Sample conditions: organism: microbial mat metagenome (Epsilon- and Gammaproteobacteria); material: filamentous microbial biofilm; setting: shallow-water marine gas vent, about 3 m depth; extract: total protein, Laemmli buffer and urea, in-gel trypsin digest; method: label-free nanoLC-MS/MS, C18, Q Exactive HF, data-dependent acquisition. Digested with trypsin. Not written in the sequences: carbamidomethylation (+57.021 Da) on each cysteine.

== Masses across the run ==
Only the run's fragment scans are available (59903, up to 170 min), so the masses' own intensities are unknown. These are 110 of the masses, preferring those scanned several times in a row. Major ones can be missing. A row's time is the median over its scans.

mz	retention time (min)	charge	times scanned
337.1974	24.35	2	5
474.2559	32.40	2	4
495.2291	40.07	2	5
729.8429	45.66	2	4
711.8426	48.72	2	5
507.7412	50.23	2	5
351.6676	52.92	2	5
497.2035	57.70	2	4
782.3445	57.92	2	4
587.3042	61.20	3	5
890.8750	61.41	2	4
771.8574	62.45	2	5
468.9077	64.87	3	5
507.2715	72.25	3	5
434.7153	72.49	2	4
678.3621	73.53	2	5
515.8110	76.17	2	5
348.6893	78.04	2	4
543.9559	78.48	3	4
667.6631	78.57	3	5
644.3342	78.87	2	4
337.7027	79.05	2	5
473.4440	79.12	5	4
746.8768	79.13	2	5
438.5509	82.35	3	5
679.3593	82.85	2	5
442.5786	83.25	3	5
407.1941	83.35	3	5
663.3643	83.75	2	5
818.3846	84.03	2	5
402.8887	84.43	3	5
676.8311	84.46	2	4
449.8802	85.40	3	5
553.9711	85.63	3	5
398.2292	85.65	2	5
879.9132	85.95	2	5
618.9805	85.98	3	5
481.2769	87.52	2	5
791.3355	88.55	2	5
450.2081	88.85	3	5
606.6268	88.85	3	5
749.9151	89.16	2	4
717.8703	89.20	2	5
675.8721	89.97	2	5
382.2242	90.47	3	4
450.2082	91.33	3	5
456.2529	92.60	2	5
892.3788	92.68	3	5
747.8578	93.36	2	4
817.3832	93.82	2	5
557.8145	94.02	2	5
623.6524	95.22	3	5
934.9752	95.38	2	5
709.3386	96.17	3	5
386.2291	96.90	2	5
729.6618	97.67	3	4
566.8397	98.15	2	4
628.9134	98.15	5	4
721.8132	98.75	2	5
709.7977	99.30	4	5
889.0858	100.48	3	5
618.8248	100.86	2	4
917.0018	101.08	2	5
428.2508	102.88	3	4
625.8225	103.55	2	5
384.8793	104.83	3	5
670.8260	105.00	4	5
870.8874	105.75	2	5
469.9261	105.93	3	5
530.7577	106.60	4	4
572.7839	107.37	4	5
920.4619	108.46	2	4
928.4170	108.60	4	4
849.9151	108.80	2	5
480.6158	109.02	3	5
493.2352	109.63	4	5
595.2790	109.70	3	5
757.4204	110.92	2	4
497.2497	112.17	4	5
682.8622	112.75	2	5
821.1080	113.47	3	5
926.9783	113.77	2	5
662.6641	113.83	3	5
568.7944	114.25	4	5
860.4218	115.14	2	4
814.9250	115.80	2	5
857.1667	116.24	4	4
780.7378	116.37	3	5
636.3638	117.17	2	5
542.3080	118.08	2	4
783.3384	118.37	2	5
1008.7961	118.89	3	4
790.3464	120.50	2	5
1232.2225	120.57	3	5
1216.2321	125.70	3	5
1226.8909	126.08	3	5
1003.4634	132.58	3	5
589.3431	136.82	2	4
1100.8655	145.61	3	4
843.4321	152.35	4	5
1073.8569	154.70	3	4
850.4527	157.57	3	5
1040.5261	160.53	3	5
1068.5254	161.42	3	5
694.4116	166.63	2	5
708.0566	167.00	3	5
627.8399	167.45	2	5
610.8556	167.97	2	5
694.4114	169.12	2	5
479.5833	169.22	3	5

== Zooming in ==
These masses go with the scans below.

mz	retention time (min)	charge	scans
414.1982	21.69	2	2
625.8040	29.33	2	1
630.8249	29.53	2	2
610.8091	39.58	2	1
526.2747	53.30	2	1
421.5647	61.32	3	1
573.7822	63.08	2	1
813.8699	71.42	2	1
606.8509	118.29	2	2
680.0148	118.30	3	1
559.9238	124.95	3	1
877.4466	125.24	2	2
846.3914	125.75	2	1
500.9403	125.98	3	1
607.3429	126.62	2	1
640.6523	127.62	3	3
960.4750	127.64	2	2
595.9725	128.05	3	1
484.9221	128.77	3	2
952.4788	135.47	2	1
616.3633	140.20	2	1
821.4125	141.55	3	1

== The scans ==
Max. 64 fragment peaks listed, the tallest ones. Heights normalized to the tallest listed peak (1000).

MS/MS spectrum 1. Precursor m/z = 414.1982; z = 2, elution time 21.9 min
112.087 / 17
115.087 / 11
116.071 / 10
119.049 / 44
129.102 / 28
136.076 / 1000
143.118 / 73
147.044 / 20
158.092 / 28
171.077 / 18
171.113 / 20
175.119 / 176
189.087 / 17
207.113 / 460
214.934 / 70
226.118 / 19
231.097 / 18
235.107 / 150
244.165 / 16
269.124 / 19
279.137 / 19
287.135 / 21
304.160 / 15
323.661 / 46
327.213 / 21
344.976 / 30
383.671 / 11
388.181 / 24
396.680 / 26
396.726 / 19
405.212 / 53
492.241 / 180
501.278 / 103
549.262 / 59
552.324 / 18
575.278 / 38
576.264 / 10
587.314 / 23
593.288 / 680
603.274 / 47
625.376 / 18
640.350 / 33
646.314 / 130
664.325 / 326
Putative IDs:
1) YATSTER (very high)
Matched peaks: 175.119 (y1); 304.160 (y2); 405.212 (y3); 492.241 (y4); 593.288 (y5); 664.325 (y6); 235.107 (b2); 158.092 (y1-NH3); 287.135 (y2-NH3); 388.181 (y3-NH3); 575.278 (y5-H2O); 576.264 (y5-NH3); 646.314 (y6-H2O); 323.661 (y6-H2O^2); 207.113 (a2); 171.077 (internal TS-H2O); 189.087 (internal TS); 231.097 (internal TE); 112.087 (imm. R-NH3); 136.076 (imm. Y)

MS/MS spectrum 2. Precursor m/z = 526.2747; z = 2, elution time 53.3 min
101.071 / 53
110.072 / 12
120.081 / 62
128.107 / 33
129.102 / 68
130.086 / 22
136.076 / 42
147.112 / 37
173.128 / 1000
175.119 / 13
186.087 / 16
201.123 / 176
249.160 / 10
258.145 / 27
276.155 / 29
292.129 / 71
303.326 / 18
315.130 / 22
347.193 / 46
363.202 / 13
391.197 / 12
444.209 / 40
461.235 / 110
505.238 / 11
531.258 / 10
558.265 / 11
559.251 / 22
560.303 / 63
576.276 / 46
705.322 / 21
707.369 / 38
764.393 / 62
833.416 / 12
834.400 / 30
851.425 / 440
Putative IDs:
1) TVSGFVNAEK (very high)
Matched peaks: 147.112 (y1); 276.155 (y2); 347.193 (y3); 461.235 (y4); 560.303 (y5); 707.369 (y6); 764.393 (y7); 851.425 (y8); 201.123 (b2); 129.102 (y1-H2O); 130.086 (y1-NH3); 258.145 (y2-H2O); 444.209 (y4-NH3); 833.416 (y8-H2O); 834.400 (y8-NH3); 173.128 (a2); 186.087 (internal NA); 292.129 (internal SGF); 315.130 (internal NAE); 391.197 (internal VSGF); 120.081 (imm. F)

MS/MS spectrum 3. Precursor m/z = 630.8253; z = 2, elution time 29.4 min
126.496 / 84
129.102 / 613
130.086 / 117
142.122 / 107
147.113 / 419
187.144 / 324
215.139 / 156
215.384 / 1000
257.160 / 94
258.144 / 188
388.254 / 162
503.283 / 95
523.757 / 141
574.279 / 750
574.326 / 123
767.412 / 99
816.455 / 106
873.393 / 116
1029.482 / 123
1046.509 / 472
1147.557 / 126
Putative IDs:
1) ITDDNKADLQK (very high)
Matched peaks: 147.113 (y1); 388.254 (y3); 503.283 (y4); 816.455 (y7); 1046.509 (y9); 523.757 (y9^2); 1147.557 (y10); 574.279 (y10^2); 215.139 (b2); 873.393 (b8); 129.102 (y1-H2O); 130.086 (y1-NH3); 257.160 (y2-H2O); 258.144 (y2-NH3); 1029.482 (y9-NH3); 187.144 (a2)

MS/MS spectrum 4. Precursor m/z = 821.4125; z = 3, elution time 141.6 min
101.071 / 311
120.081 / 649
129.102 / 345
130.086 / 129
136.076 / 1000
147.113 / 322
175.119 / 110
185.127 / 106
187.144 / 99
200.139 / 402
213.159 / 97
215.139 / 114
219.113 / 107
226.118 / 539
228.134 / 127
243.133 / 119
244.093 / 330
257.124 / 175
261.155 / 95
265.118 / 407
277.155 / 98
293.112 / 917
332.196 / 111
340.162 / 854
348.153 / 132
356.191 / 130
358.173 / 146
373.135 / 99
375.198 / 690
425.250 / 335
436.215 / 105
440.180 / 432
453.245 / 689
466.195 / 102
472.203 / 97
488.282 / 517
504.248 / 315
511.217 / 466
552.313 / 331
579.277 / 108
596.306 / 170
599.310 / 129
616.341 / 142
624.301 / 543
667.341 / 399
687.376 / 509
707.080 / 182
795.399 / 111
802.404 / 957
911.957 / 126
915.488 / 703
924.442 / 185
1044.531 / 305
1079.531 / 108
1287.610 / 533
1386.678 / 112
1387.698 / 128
Putative IDs: none found

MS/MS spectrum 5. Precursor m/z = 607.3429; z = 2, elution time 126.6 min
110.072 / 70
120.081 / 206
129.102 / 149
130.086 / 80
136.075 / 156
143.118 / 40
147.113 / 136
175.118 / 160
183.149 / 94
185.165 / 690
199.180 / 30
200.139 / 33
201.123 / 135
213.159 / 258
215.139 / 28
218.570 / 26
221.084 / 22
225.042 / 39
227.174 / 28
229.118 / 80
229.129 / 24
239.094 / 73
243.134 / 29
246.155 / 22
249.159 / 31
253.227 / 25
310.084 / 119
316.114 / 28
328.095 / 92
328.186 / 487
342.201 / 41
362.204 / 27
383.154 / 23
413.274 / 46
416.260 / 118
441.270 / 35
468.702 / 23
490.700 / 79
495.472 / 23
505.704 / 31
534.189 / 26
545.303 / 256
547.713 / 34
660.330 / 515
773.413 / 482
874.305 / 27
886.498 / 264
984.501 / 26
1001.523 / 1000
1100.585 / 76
Putative IDs:
1) IVN(+0.98)IIDVDGVR (very high)
Matched peaks: 175.118 (y1); 545.303 (y5); 660.330 (y6); 773.413 (y7); 886.498 (y8); 1001.523 (y9); 1100.585 (y10); 213.159 (b2); 328.186 (b3); 441.270 (b4); 984.501 (y9-NH3); 185.165 (a2); 413.274 (a4); 199.180 (internal II-CO); 201.123 (internal N(+0.98)I-CO); 227.174 (internal II); 229.118 (internal N(+0.98)I); 342.201 (internal N(+0.98)II)

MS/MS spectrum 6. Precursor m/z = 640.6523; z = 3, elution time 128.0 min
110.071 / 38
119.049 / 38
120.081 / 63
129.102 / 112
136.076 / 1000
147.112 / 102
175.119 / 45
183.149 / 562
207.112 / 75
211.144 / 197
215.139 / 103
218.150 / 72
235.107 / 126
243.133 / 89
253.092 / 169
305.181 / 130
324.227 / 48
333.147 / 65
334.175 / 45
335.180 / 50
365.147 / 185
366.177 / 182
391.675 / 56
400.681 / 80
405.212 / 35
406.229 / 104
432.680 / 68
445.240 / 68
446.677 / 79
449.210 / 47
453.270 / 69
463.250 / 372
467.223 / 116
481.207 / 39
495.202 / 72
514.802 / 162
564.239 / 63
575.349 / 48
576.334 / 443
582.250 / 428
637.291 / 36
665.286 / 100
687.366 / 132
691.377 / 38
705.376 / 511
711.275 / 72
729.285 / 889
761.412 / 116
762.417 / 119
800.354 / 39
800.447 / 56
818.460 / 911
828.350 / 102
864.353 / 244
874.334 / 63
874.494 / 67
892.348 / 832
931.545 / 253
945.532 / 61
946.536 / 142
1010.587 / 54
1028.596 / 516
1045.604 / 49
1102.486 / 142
Putative IDs:
1) DHLTDM(+15.99)YPILELGTSAK (very high)
Matched peaks: 147.112 (y1); 218.150 (y2); 305.181 (y3); 406.229 (y4); 463.250 (y5); 576.334 (y6); 705.376 (y7); 818.460 (y8); 931.545 (y9); 1028.596 (y10); 514.802 (y10^2); 253.092 (b2); 366.177 (b3); 467.223 (b4); 582.250 (b5); 729.285 (b6); 365.147 (b6^2); 892.348 (b7); 446.677 (b7^2); 495.202 (b8^2); 1102.486 (b9); 129.102 (y1-H2O); 445.240 (y5-H2O); 687.366 (y7-H2O); 800.447 (y8-H2O); 1010.587 (y10-H2O); 449.210 (b4-H2O); 564.239 (b5-H2O); 665.286 (b6-CH4SO); 711.275 (b6-H2O); 828.350 (b7-CH4SO); 874.334 (b7-H2O); 864.353 (a7); 183.149 (internal PI-CO); 211.144 (internal PI); 215.139 (internal LT); 243.133 (internal LE); 324.227 (internal PIL); 453.270 (internal PILE); 110.071 (imm. H); 136.076 (imm. Y)

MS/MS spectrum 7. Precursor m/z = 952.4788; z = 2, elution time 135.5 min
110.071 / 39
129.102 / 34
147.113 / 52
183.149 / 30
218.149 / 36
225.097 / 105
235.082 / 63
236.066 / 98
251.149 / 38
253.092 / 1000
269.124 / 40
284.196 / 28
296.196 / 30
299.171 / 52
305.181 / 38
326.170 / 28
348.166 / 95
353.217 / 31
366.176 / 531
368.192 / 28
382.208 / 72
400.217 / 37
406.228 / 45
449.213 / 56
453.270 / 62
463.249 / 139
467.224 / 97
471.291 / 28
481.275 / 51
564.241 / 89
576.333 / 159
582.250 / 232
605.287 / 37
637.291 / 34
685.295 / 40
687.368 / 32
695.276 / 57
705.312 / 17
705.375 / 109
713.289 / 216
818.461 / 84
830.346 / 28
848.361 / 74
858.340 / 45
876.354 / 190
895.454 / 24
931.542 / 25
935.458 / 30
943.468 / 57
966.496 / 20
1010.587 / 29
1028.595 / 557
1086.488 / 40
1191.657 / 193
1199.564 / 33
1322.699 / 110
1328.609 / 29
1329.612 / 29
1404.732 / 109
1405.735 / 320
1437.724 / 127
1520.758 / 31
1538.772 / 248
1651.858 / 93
Compared with scan 6, this peptide measures about 15.99 Da lighter. Recurring here: that scan's y3, y4, y5, y6, y7, y8, y9 and y10. Shifted by that mass: that scan's b6 to 713.289, b7 to 876.354, b9 to 1086.488.
Putative IDs:
1) DHLTDMYPILELGTSAK (very high)
Matched peaks: 147.113 (y1); 218.149 (y2); 305.181 (y3); 406.228 (y4); 463.249 (y5); 576.333 (y6); 705.375 (y7); 818.461 (y8); 931.542 (y9); 1028.595 (y10); 1191.657 (y11); 1322.699 (y12); 1437.724 (y13); 1538.772 (y14); 1651.858 (y15); 253.092 (b2); 366.176 (b3); 467.224 (b4); 582.250 (b5); 713.289 (b6); 876.354 (b7); 1086.488 (b9); 1199.564 (b10); 1328.609 (b11); 129.102 (y1-H2O); 687.368 (y7-H2O); 1010.587 (y10-H2O); 1520.758 (y14-H2O); 235.082 (b2-H2O); 348.166 (b3-H2O); 449.213 (b4-H2O); 564.241 (b5-H2O); 695.276 (b6-H2O); 858.340 (b7-H2O); 225.097 (a2); 685.295 (a6); 848.361 (a7); 943.468 (p-H2O^2); 251.149 (internal HL); 453.270 (internal PILE); 110.071 (imm. H); 1329.612 (b11 iso1)

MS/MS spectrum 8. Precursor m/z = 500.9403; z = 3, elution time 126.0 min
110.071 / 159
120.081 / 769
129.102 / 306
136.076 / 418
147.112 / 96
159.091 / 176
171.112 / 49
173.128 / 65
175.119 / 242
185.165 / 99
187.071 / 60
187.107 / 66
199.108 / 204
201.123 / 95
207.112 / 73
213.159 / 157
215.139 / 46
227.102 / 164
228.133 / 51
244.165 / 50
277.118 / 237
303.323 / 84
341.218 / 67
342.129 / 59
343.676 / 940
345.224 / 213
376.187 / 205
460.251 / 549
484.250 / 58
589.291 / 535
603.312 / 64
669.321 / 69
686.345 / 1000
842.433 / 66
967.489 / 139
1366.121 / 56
Putative IDs:
1) IVFEVAGVPEDVAR (very high)
Matched peaks: 175.119 (y1); 345.224 (y3); 460.251 (y4); 589.291 (y5); 686.345 (y6); 343.676 (y6^2); 842.433 (y8); 213.159 (b2); 669.321 (y6-NH3); 185.165 (a2); 171.112 (internal VA); 199.108 (internal PE-CO); 227.102 (internal PE); 228.133 (internal VAG); 277.118 (internal FE); 342.129 (internal PED); 376.187 (internal VFE); 120.081 (imm. F)

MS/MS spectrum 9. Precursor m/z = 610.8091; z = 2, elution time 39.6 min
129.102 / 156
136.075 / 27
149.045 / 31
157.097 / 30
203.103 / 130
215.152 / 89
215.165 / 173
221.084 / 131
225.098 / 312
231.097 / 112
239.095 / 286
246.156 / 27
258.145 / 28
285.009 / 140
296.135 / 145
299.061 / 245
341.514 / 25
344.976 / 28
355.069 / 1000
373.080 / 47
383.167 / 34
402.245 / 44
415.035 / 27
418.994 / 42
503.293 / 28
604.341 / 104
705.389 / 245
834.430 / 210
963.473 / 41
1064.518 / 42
Putative IDs:
1) GVTEETTTGVAR (very high)
Matched peaks: 246.156 (y2); 402.245 (y4); 503.293 (y5); 604.341 (y6); 705.389 (y7); 834.430 (y8); 963.473 (y9); 1064.518 (y10); 157.097 (b2); 258.145 (b3); 129.102 (a2)

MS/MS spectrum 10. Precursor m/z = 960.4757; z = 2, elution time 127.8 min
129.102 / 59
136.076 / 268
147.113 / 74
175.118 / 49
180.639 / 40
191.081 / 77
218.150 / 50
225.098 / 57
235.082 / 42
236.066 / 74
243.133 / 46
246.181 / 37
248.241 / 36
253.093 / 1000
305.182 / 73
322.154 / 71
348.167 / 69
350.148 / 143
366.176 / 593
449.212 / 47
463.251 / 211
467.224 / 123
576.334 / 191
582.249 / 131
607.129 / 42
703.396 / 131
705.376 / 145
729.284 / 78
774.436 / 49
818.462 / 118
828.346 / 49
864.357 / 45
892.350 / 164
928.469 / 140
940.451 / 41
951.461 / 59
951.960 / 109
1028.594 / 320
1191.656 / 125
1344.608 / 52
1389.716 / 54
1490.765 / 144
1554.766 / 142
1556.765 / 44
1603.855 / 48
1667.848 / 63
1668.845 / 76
Same neutral mass as scan 6, at another charge and at about the same time. Shared peaks include that scan's y1, y2, y3, y5, y6, y7, y8 and y10.
Putative IDs:
1) DHLTDM(+15.99)YPILELGTSAK (very high)
Matched peaks: 147.113 (y1); 218.150 (y2); 305.182 (y3); 463.251 (y5); 576.334 (y6); 705.376 (y7); 818.462 (y8); 1028.594 (y10); 1191.656 (y11); 1554.766 (y14); 1667.848 (y15); 253.093 (b2); 366.176 (b3); 467.224 (b4); 582.249 (b5); 729.284 (b6); 892.350 (b7); 1344.608 (b11); 129.102 (y1-H2O); 1389.716 (y13-CH4SO); 1490.765 (y14-CH4SO); 1603.855 (y15-CH4SO); 235.082 (b2-H2O); 348.167 (b3-H2O); 449.212 (b4-H2O); 828.346 (b7-CH4SO); 225.098 (a2); 864.357 (a7); 928.469 (p-CH4SO^2); 951.461 (p-H2O^2); 951.960 (p-NH3^2); 243.133 (internal LE); 136.076 (imm. Y); 1668.845 (y15 iso1)

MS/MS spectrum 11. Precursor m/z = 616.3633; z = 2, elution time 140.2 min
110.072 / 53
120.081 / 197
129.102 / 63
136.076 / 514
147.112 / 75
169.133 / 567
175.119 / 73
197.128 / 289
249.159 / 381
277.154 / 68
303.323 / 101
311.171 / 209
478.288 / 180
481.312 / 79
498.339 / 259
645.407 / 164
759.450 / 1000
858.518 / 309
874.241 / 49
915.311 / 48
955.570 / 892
Putative IDs:
1) LYPVNFPLLR (very high)
Matched peaks: 175.119 (y1); 498.339 (y4); 645.407 (y5); 759.450 (y6); 858.518 (y7); 955.570 (y8); 478.288 (y8^2); 277.154 (b2); 481.312 (y4-NH3); 249.159 (a2); 169.133 (internal PV-CO); 197.128 (internal PV); 311.171 (internal PVN); 120.081 (imm. F); 136.076 (imm. Y)

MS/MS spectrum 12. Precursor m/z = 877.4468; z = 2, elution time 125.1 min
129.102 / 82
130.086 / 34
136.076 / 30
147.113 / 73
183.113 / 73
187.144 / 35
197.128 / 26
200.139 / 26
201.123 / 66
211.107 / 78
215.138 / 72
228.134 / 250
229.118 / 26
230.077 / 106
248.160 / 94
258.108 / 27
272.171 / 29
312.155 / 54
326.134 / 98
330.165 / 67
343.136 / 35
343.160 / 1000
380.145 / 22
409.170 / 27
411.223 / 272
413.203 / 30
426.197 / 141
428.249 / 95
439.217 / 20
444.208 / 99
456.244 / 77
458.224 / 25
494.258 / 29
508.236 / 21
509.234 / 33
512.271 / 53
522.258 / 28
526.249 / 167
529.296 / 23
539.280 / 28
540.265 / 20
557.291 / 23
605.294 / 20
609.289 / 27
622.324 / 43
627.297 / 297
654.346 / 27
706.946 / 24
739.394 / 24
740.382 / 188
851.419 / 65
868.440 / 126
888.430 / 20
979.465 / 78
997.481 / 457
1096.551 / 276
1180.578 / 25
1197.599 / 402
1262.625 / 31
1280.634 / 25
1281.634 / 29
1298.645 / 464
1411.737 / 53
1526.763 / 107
Putative IDs:
1) LNDLTTVEQITDYTK (very high)
Matched peaks: 147.113 (y1); 248.160 (y2); 411.223 (y3); 526.249 (y4); 627.297 (y5); 740.382 (y6); 868.440 (y7); 997.481 (y8); 1096.551 (y9); 1197.599 (y10); 1298.645 (y11); 1411.737 (y12); 1526.763 (y13); 228.134 (b2); 343.160 (b3); 456.244 (b4); 557.291 (b5); 129.102 (y1-H2O); 130.086 (y1-NH3); 508.236 (y4-H2O); 609.289 (y5-H2O); 851.419 (y7-NH3); 979.465 (y8-H2O); 1180.578 (y10-NH3); 1280.634 (y11-H2O); 211.107 (b2-NH3); 326.134 (b3-NH3); 439.217 (b4-NH3); 539.280 (b5-H2O); 540.265 (b5-NH3); 739.394 (b7-H2O); 200.139 (a2); 428.249 (a4); 529.296 (a5); 183.113 (internal TV-H2O); 187.144 (internal LT-CO); 197.128 (internal LT-H2O); 201.123 (internal TV); 215.138 (internal LT); 229.118 (internal DL); 230.077 (internal ND); 258.108 (internal EQ); 312.155 (internal DLT-H2O); 330.165 (internal DLT); 380.145 (internal TDY); 444.208 (internal NDLT); 458.224 (internal TVEQ); 136.076 (imm. Y); 1281.634 (y11-H2O iso1)

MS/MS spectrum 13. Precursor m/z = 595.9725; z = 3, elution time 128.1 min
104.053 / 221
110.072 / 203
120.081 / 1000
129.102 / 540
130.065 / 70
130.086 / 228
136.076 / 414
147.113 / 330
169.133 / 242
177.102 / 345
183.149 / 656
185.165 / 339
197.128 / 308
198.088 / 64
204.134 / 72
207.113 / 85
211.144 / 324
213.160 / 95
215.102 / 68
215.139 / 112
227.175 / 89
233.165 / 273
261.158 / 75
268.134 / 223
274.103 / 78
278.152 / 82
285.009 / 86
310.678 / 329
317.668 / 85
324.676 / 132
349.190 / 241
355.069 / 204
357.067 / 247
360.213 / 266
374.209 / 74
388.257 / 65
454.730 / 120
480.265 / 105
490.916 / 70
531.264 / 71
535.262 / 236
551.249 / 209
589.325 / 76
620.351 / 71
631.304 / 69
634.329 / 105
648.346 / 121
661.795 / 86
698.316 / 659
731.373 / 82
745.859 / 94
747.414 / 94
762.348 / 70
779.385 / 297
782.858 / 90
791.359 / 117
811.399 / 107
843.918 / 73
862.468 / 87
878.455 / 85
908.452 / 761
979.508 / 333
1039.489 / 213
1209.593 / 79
Putative IDs:
1) VPVGSHGIMPIFSDAMK (very high)
Matched peaks: 147.113 (y1); 278.152 (y2); 349.190 (y3); 551.249 (y5); 698.316 (y6); 811.399 (y7); 908.452 (y8); 454.730 (y8^2); 1039.489 (y9); 1209.593 (y11); 745.859 (y14^2); 843.918 (y16^2); 197.128 (b2); 634.329 (b7); 317.668 (b7^2); 747.414 (b8); 374.209 (b8^2); 878.455 (b9); 129.102 (y1-H2O); 130.086 (y1-NH3); 169.133 (a2); 183.149 (internal PI-CO); 211.144 (internal PI); 233.165 (internal IF-CO); 261.158 (internal IF); 274.103 (internal SDA); 535.262 (internal PVGSHG); 631.304 (internal PIFSDA); 104.053 (imm. M); 110.072 (imm. H); 120.081 (imm. F)

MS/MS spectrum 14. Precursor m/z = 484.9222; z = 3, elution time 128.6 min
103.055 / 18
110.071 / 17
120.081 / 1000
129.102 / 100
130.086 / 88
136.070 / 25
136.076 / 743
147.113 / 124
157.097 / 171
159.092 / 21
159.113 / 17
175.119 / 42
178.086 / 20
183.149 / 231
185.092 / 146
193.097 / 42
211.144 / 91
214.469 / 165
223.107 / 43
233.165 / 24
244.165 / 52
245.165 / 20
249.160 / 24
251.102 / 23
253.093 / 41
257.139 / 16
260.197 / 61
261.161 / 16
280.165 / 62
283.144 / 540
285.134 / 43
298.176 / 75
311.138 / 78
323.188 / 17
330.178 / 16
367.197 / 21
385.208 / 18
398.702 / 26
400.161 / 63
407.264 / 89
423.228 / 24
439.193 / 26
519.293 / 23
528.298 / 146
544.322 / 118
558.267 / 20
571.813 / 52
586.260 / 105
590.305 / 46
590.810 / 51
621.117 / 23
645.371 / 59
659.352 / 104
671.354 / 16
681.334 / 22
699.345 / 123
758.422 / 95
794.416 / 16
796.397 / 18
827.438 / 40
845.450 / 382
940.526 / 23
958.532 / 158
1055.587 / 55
Putative IDs:
1) FYSPLSVDHFLK (very high)
Matched peaks: 147.113 (y1); 260.197 (y2); 407.264 (y3); 544.322 (y4); 659.352 (y5); 330.178 (y5^2); 758.422 (y6); 845.450 (y7); 423.228 (y7^2); 958.532 (y8); 1055.587 (y9); 528.298 (y9^2); 571.813 (y10^2); 311.138 (b2); 794.416 (b7); 129.102 (y1-H2O); 130.086 (y1-NH3); 827.438 (y7-H2O); 940.526 (y8-H2O); 519.293 (y9-H2O^2); 283.144 (a2); 157.097 (internal SP-CO); 183.149 (internal PL-CO); 185.092 (internal SP); 211.144 (internal PL); 223.107 (internal YS-CO); 233.165 (internal FL-CO); 251.102 (internal YS); 253.093 (internal DH); 257.139 (internal HF-CO); 261.161 (internal FL); 280.165 (internal SPL-H2O); 285.134 (internal HF); 298.176 (internal SPL); 385.208 (internal SPLS); 400.161 (internal DHF); 439.193 (internal SVDH); 110.071 (imm. H); 120.081 (imm. F); 136.076 (imm. Y)

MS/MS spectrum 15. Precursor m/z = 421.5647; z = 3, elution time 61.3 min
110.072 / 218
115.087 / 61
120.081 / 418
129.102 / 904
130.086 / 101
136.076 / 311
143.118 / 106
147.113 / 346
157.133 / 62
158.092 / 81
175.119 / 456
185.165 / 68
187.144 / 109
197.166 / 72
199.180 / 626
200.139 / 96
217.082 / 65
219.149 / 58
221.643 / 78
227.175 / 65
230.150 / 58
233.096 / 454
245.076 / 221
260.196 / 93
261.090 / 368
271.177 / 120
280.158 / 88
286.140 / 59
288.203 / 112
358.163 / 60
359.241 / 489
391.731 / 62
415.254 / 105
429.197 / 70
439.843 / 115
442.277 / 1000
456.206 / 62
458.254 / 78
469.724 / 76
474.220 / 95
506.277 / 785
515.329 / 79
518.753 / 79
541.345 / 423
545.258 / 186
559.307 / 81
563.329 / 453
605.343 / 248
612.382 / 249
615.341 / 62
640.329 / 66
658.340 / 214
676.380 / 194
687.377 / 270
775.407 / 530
Putative IDs:
1) TKDEIAVM(+15.99)ALR (very high)
Matched peaks: 175.119 (y1); 288.203 (y2); 359.241 (y3); 506.277 (y4); 605.343 (y5); 676.380 (y6); 230.150 (b2); 474.220 (b4); 658.340 (b6); 158.092 (y1-NH3); 271.177 (y2-NH3); 442.277 (y4-CH4SO); 541.345 (y5-CH4SO); 612.382 (y6-CH4SO); 456.206 (b4-H2O); 640.329 (b6-H2O); 358.163 (internal DEI); 429.197 (internal DEIA)

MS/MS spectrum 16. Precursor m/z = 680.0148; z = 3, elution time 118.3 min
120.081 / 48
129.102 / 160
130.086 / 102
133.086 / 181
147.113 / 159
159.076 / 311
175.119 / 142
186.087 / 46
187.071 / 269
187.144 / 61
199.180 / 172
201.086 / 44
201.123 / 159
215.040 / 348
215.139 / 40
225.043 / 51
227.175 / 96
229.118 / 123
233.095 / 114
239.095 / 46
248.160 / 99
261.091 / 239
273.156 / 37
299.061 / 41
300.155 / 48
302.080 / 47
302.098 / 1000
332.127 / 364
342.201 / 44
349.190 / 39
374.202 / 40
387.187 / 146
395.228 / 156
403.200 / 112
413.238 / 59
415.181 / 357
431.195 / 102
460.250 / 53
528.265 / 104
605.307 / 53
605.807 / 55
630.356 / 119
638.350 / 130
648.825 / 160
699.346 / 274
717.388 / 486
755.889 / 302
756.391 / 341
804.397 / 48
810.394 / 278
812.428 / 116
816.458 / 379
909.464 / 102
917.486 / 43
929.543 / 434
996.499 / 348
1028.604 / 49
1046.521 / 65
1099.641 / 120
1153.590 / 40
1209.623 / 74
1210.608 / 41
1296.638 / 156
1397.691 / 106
Putative IDs:
1) DADLILTSGGVSVGDKDFTK (high)
2) DADIIITSGGVSVGDKDFTK (very low)
Matched peaks under the best match: 147.113 (y1); 248.160 (y2); 395.228 (y3); 638.350 (y5); 810.394 (y7); 909.464 (y8); 996.499 (y9); 605.307 (y12^2); 1296.638 (y13); 648.825 (y13^2); 1397.691 (y14); 699.346 (y14^2); 755.889 (y15^2); 812.428 (y16^2); 187.071 (b2); 302.098 (b3); 415.181 (b4); 528.265 (b5); 129.102 (y1-H2O); 130.086 (y1-NH3); 917.486 (y18-H2O^2); 159.076 (a2); 387.187 (a4); 187.144 (internal LT-CO); 199.180 (internal LI-CO); 201.123 (internal DL-CO); 215.139 (internal LT); 227.175 (internal LI); 229.118 (internal DL); 300.155 (internal ADL); 342.201 (internal DLI); 413.238 (internal ADLI); 120.081 (imm. F); 605.807 (y12^2 iso1); 756.391 (y15^2 iso1)

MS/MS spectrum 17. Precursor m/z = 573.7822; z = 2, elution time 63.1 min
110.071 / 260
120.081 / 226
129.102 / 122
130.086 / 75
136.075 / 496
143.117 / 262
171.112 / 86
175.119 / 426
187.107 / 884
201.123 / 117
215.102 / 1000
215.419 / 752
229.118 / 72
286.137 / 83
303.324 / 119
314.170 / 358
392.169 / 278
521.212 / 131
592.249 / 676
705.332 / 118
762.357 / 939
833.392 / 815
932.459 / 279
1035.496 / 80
Putative IDs:
1) DVVAGIAEGCR (very high)
Matched peaks: 175.119 (y1); 392.169 (y3); 521.212 (y4); 592.249 (y5); 705.332 (y6); 762.357 (y7); 833.392 (y8); 932.459 (y9); 215.102 (b2); 314.170 (b3); 187.107 (a2); 143.117 (internal VA-CO); 171.112 (internal VA)

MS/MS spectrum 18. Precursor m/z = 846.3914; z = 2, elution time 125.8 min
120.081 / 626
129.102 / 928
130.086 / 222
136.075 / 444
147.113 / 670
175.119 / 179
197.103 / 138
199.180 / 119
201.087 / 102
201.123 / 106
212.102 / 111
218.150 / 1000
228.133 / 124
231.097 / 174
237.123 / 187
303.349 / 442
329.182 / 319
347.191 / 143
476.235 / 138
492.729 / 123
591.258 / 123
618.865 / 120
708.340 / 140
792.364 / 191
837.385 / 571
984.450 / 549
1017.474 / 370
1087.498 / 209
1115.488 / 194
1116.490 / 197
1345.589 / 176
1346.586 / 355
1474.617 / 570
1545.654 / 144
Putative IDs: no reliable match

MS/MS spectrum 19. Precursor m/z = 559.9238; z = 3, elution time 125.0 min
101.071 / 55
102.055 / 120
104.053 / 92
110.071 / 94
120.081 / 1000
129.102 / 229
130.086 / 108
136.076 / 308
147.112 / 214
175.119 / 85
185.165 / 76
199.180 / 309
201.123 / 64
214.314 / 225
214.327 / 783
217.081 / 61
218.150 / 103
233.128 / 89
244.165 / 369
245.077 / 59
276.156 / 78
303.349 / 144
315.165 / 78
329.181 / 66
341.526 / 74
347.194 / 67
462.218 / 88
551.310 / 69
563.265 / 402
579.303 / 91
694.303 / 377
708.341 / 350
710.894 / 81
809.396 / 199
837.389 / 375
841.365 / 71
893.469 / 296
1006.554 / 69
Putative IDs:
1) GRFAFEEFMTDEAK (very high)
Matched peaks: 147.112 (y1); 218.150 (y2); 347.194 (y3); 462.218 (y4); 563.265 (y5); 694.303 (y6); 841.365 (y7); 579.303 (b5); 708.341 (b6); 837.389 (b7); 129.102 (y1-H2O); 130.086 (y1-NH3); 201.123 (y2-NH3); 329.181 (y3-H2O); 551.310 (a5); 809.396 (a7); 217.081 (internal TD); 245.077 (internal DE); 102.055 (imm. E); 104.053 (imm. M); 120.081 (imm. F)

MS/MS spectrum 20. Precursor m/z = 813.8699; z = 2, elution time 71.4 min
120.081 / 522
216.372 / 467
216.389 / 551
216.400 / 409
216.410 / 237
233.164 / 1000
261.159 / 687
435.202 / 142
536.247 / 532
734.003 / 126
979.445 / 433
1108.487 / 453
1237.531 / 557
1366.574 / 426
Putative IDs:
1) FLEEESNELTCQK (very high)
Matched peaks: 435.202 (y3); 536.247 (y4); 979.445 (y8); 1108.487 (y9); 1237.531 (y10); 1366.574 (y11); 261.159 (b2); 233.164 (a2); 120.081 (imm. F)

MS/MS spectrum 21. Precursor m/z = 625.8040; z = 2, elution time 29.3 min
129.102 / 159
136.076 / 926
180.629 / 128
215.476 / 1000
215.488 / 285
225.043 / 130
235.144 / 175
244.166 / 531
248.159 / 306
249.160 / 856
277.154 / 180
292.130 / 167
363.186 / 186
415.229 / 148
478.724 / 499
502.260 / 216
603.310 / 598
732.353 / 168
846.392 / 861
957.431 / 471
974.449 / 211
Putative IDs:
1) IYQNETSGNPK (very high)
Matched peaks: 244.166 (y2); 415.229 (y4); 502.260 (y5); 603.310 (y6); 732.353 (y7); 846.392 (y8); 974.449 (y9); 277.154 (b2); 129.102 (y1-H2O); 957.431 (y9-NH3); 478.724 (y9-H2O^2); 249.160 (a2); 292.130 (internal YQ); 136.076 (imm. Y)

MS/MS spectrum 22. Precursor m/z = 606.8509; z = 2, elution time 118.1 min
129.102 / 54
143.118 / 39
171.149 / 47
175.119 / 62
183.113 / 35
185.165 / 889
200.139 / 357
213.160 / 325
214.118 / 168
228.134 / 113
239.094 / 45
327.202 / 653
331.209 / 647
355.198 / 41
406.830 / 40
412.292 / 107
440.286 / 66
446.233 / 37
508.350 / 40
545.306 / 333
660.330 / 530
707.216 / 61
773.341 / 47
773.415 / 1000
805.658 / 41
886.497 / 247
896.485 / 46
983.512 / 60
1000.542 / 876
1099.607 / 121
Compared with scan 5, the neutral mass is about 0.98 Da lighter. The peaks in common include that scan's b2, y1, y5, y6, y7 and y8. Shifted by that mass: scan 5's b3 to 327.202, b4 to 440.286, y9 to 1000.542, y10 to 1099.607.
Putative IDs:
1) IVNIIDVDGVR (very high)
Matched peaks: 175.119 (y1); 331.209 (y3); 446.233 (y4); 545.306 (y5); 660.330 (y6); 773.415 (y7); 886.497 (y8); 1000.542 (y9); 1099.607 (y10); 213.160 (b2); 327.202 (b3); 440.286 (b4); 983.512 (y9-NH3); 185.165 (a2); 412.292 (a4); 200.139 (internal NI-CO); 214.118 (internal VN); 228.134 (internal NI)

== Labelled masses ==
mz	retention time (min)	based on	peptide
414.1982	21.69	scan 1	YATSTER
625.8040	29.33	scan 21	IYQNETSGNPK
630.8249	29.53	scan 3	ITDDNKADLQK
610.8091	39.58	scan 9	GVTEETTTGVAR
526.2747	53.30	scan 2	TVSGFVNAEK
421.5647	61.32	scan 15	TKDEIAVM(+15.99)ALR
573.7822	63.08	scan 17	DVVAGIAEGCR
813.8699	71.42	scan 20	FLEEESNELTCQK
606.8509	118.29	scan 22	IVNIIDVDGVR
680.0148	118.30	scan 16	DADLILTSGGVSVGDKDFTK
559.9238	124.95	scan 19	GRFAFEEFMTDEAK
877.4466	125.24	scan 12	LNDLTTVEQITDYTK
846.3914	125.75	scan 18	unassigned
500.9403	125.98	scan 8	IVFEVAGVPEDVAR
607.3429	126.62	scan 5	IVN(+0.98)IIDVDGVR
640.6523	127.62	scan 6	DHLTDM(+15.99)YPILELGTSAK
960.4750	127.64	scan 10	DHLTDM(+15.99)YPILELGTSAK
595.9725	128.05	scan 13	VPVGSHGIMPIFSDAMK
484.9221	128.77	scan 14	FYSPLSVDHFLK
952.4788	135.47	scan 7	DHLTDMYPILELGTSAK
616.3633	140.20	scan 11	LYPVNFPLLR
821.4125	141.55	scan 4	unassigned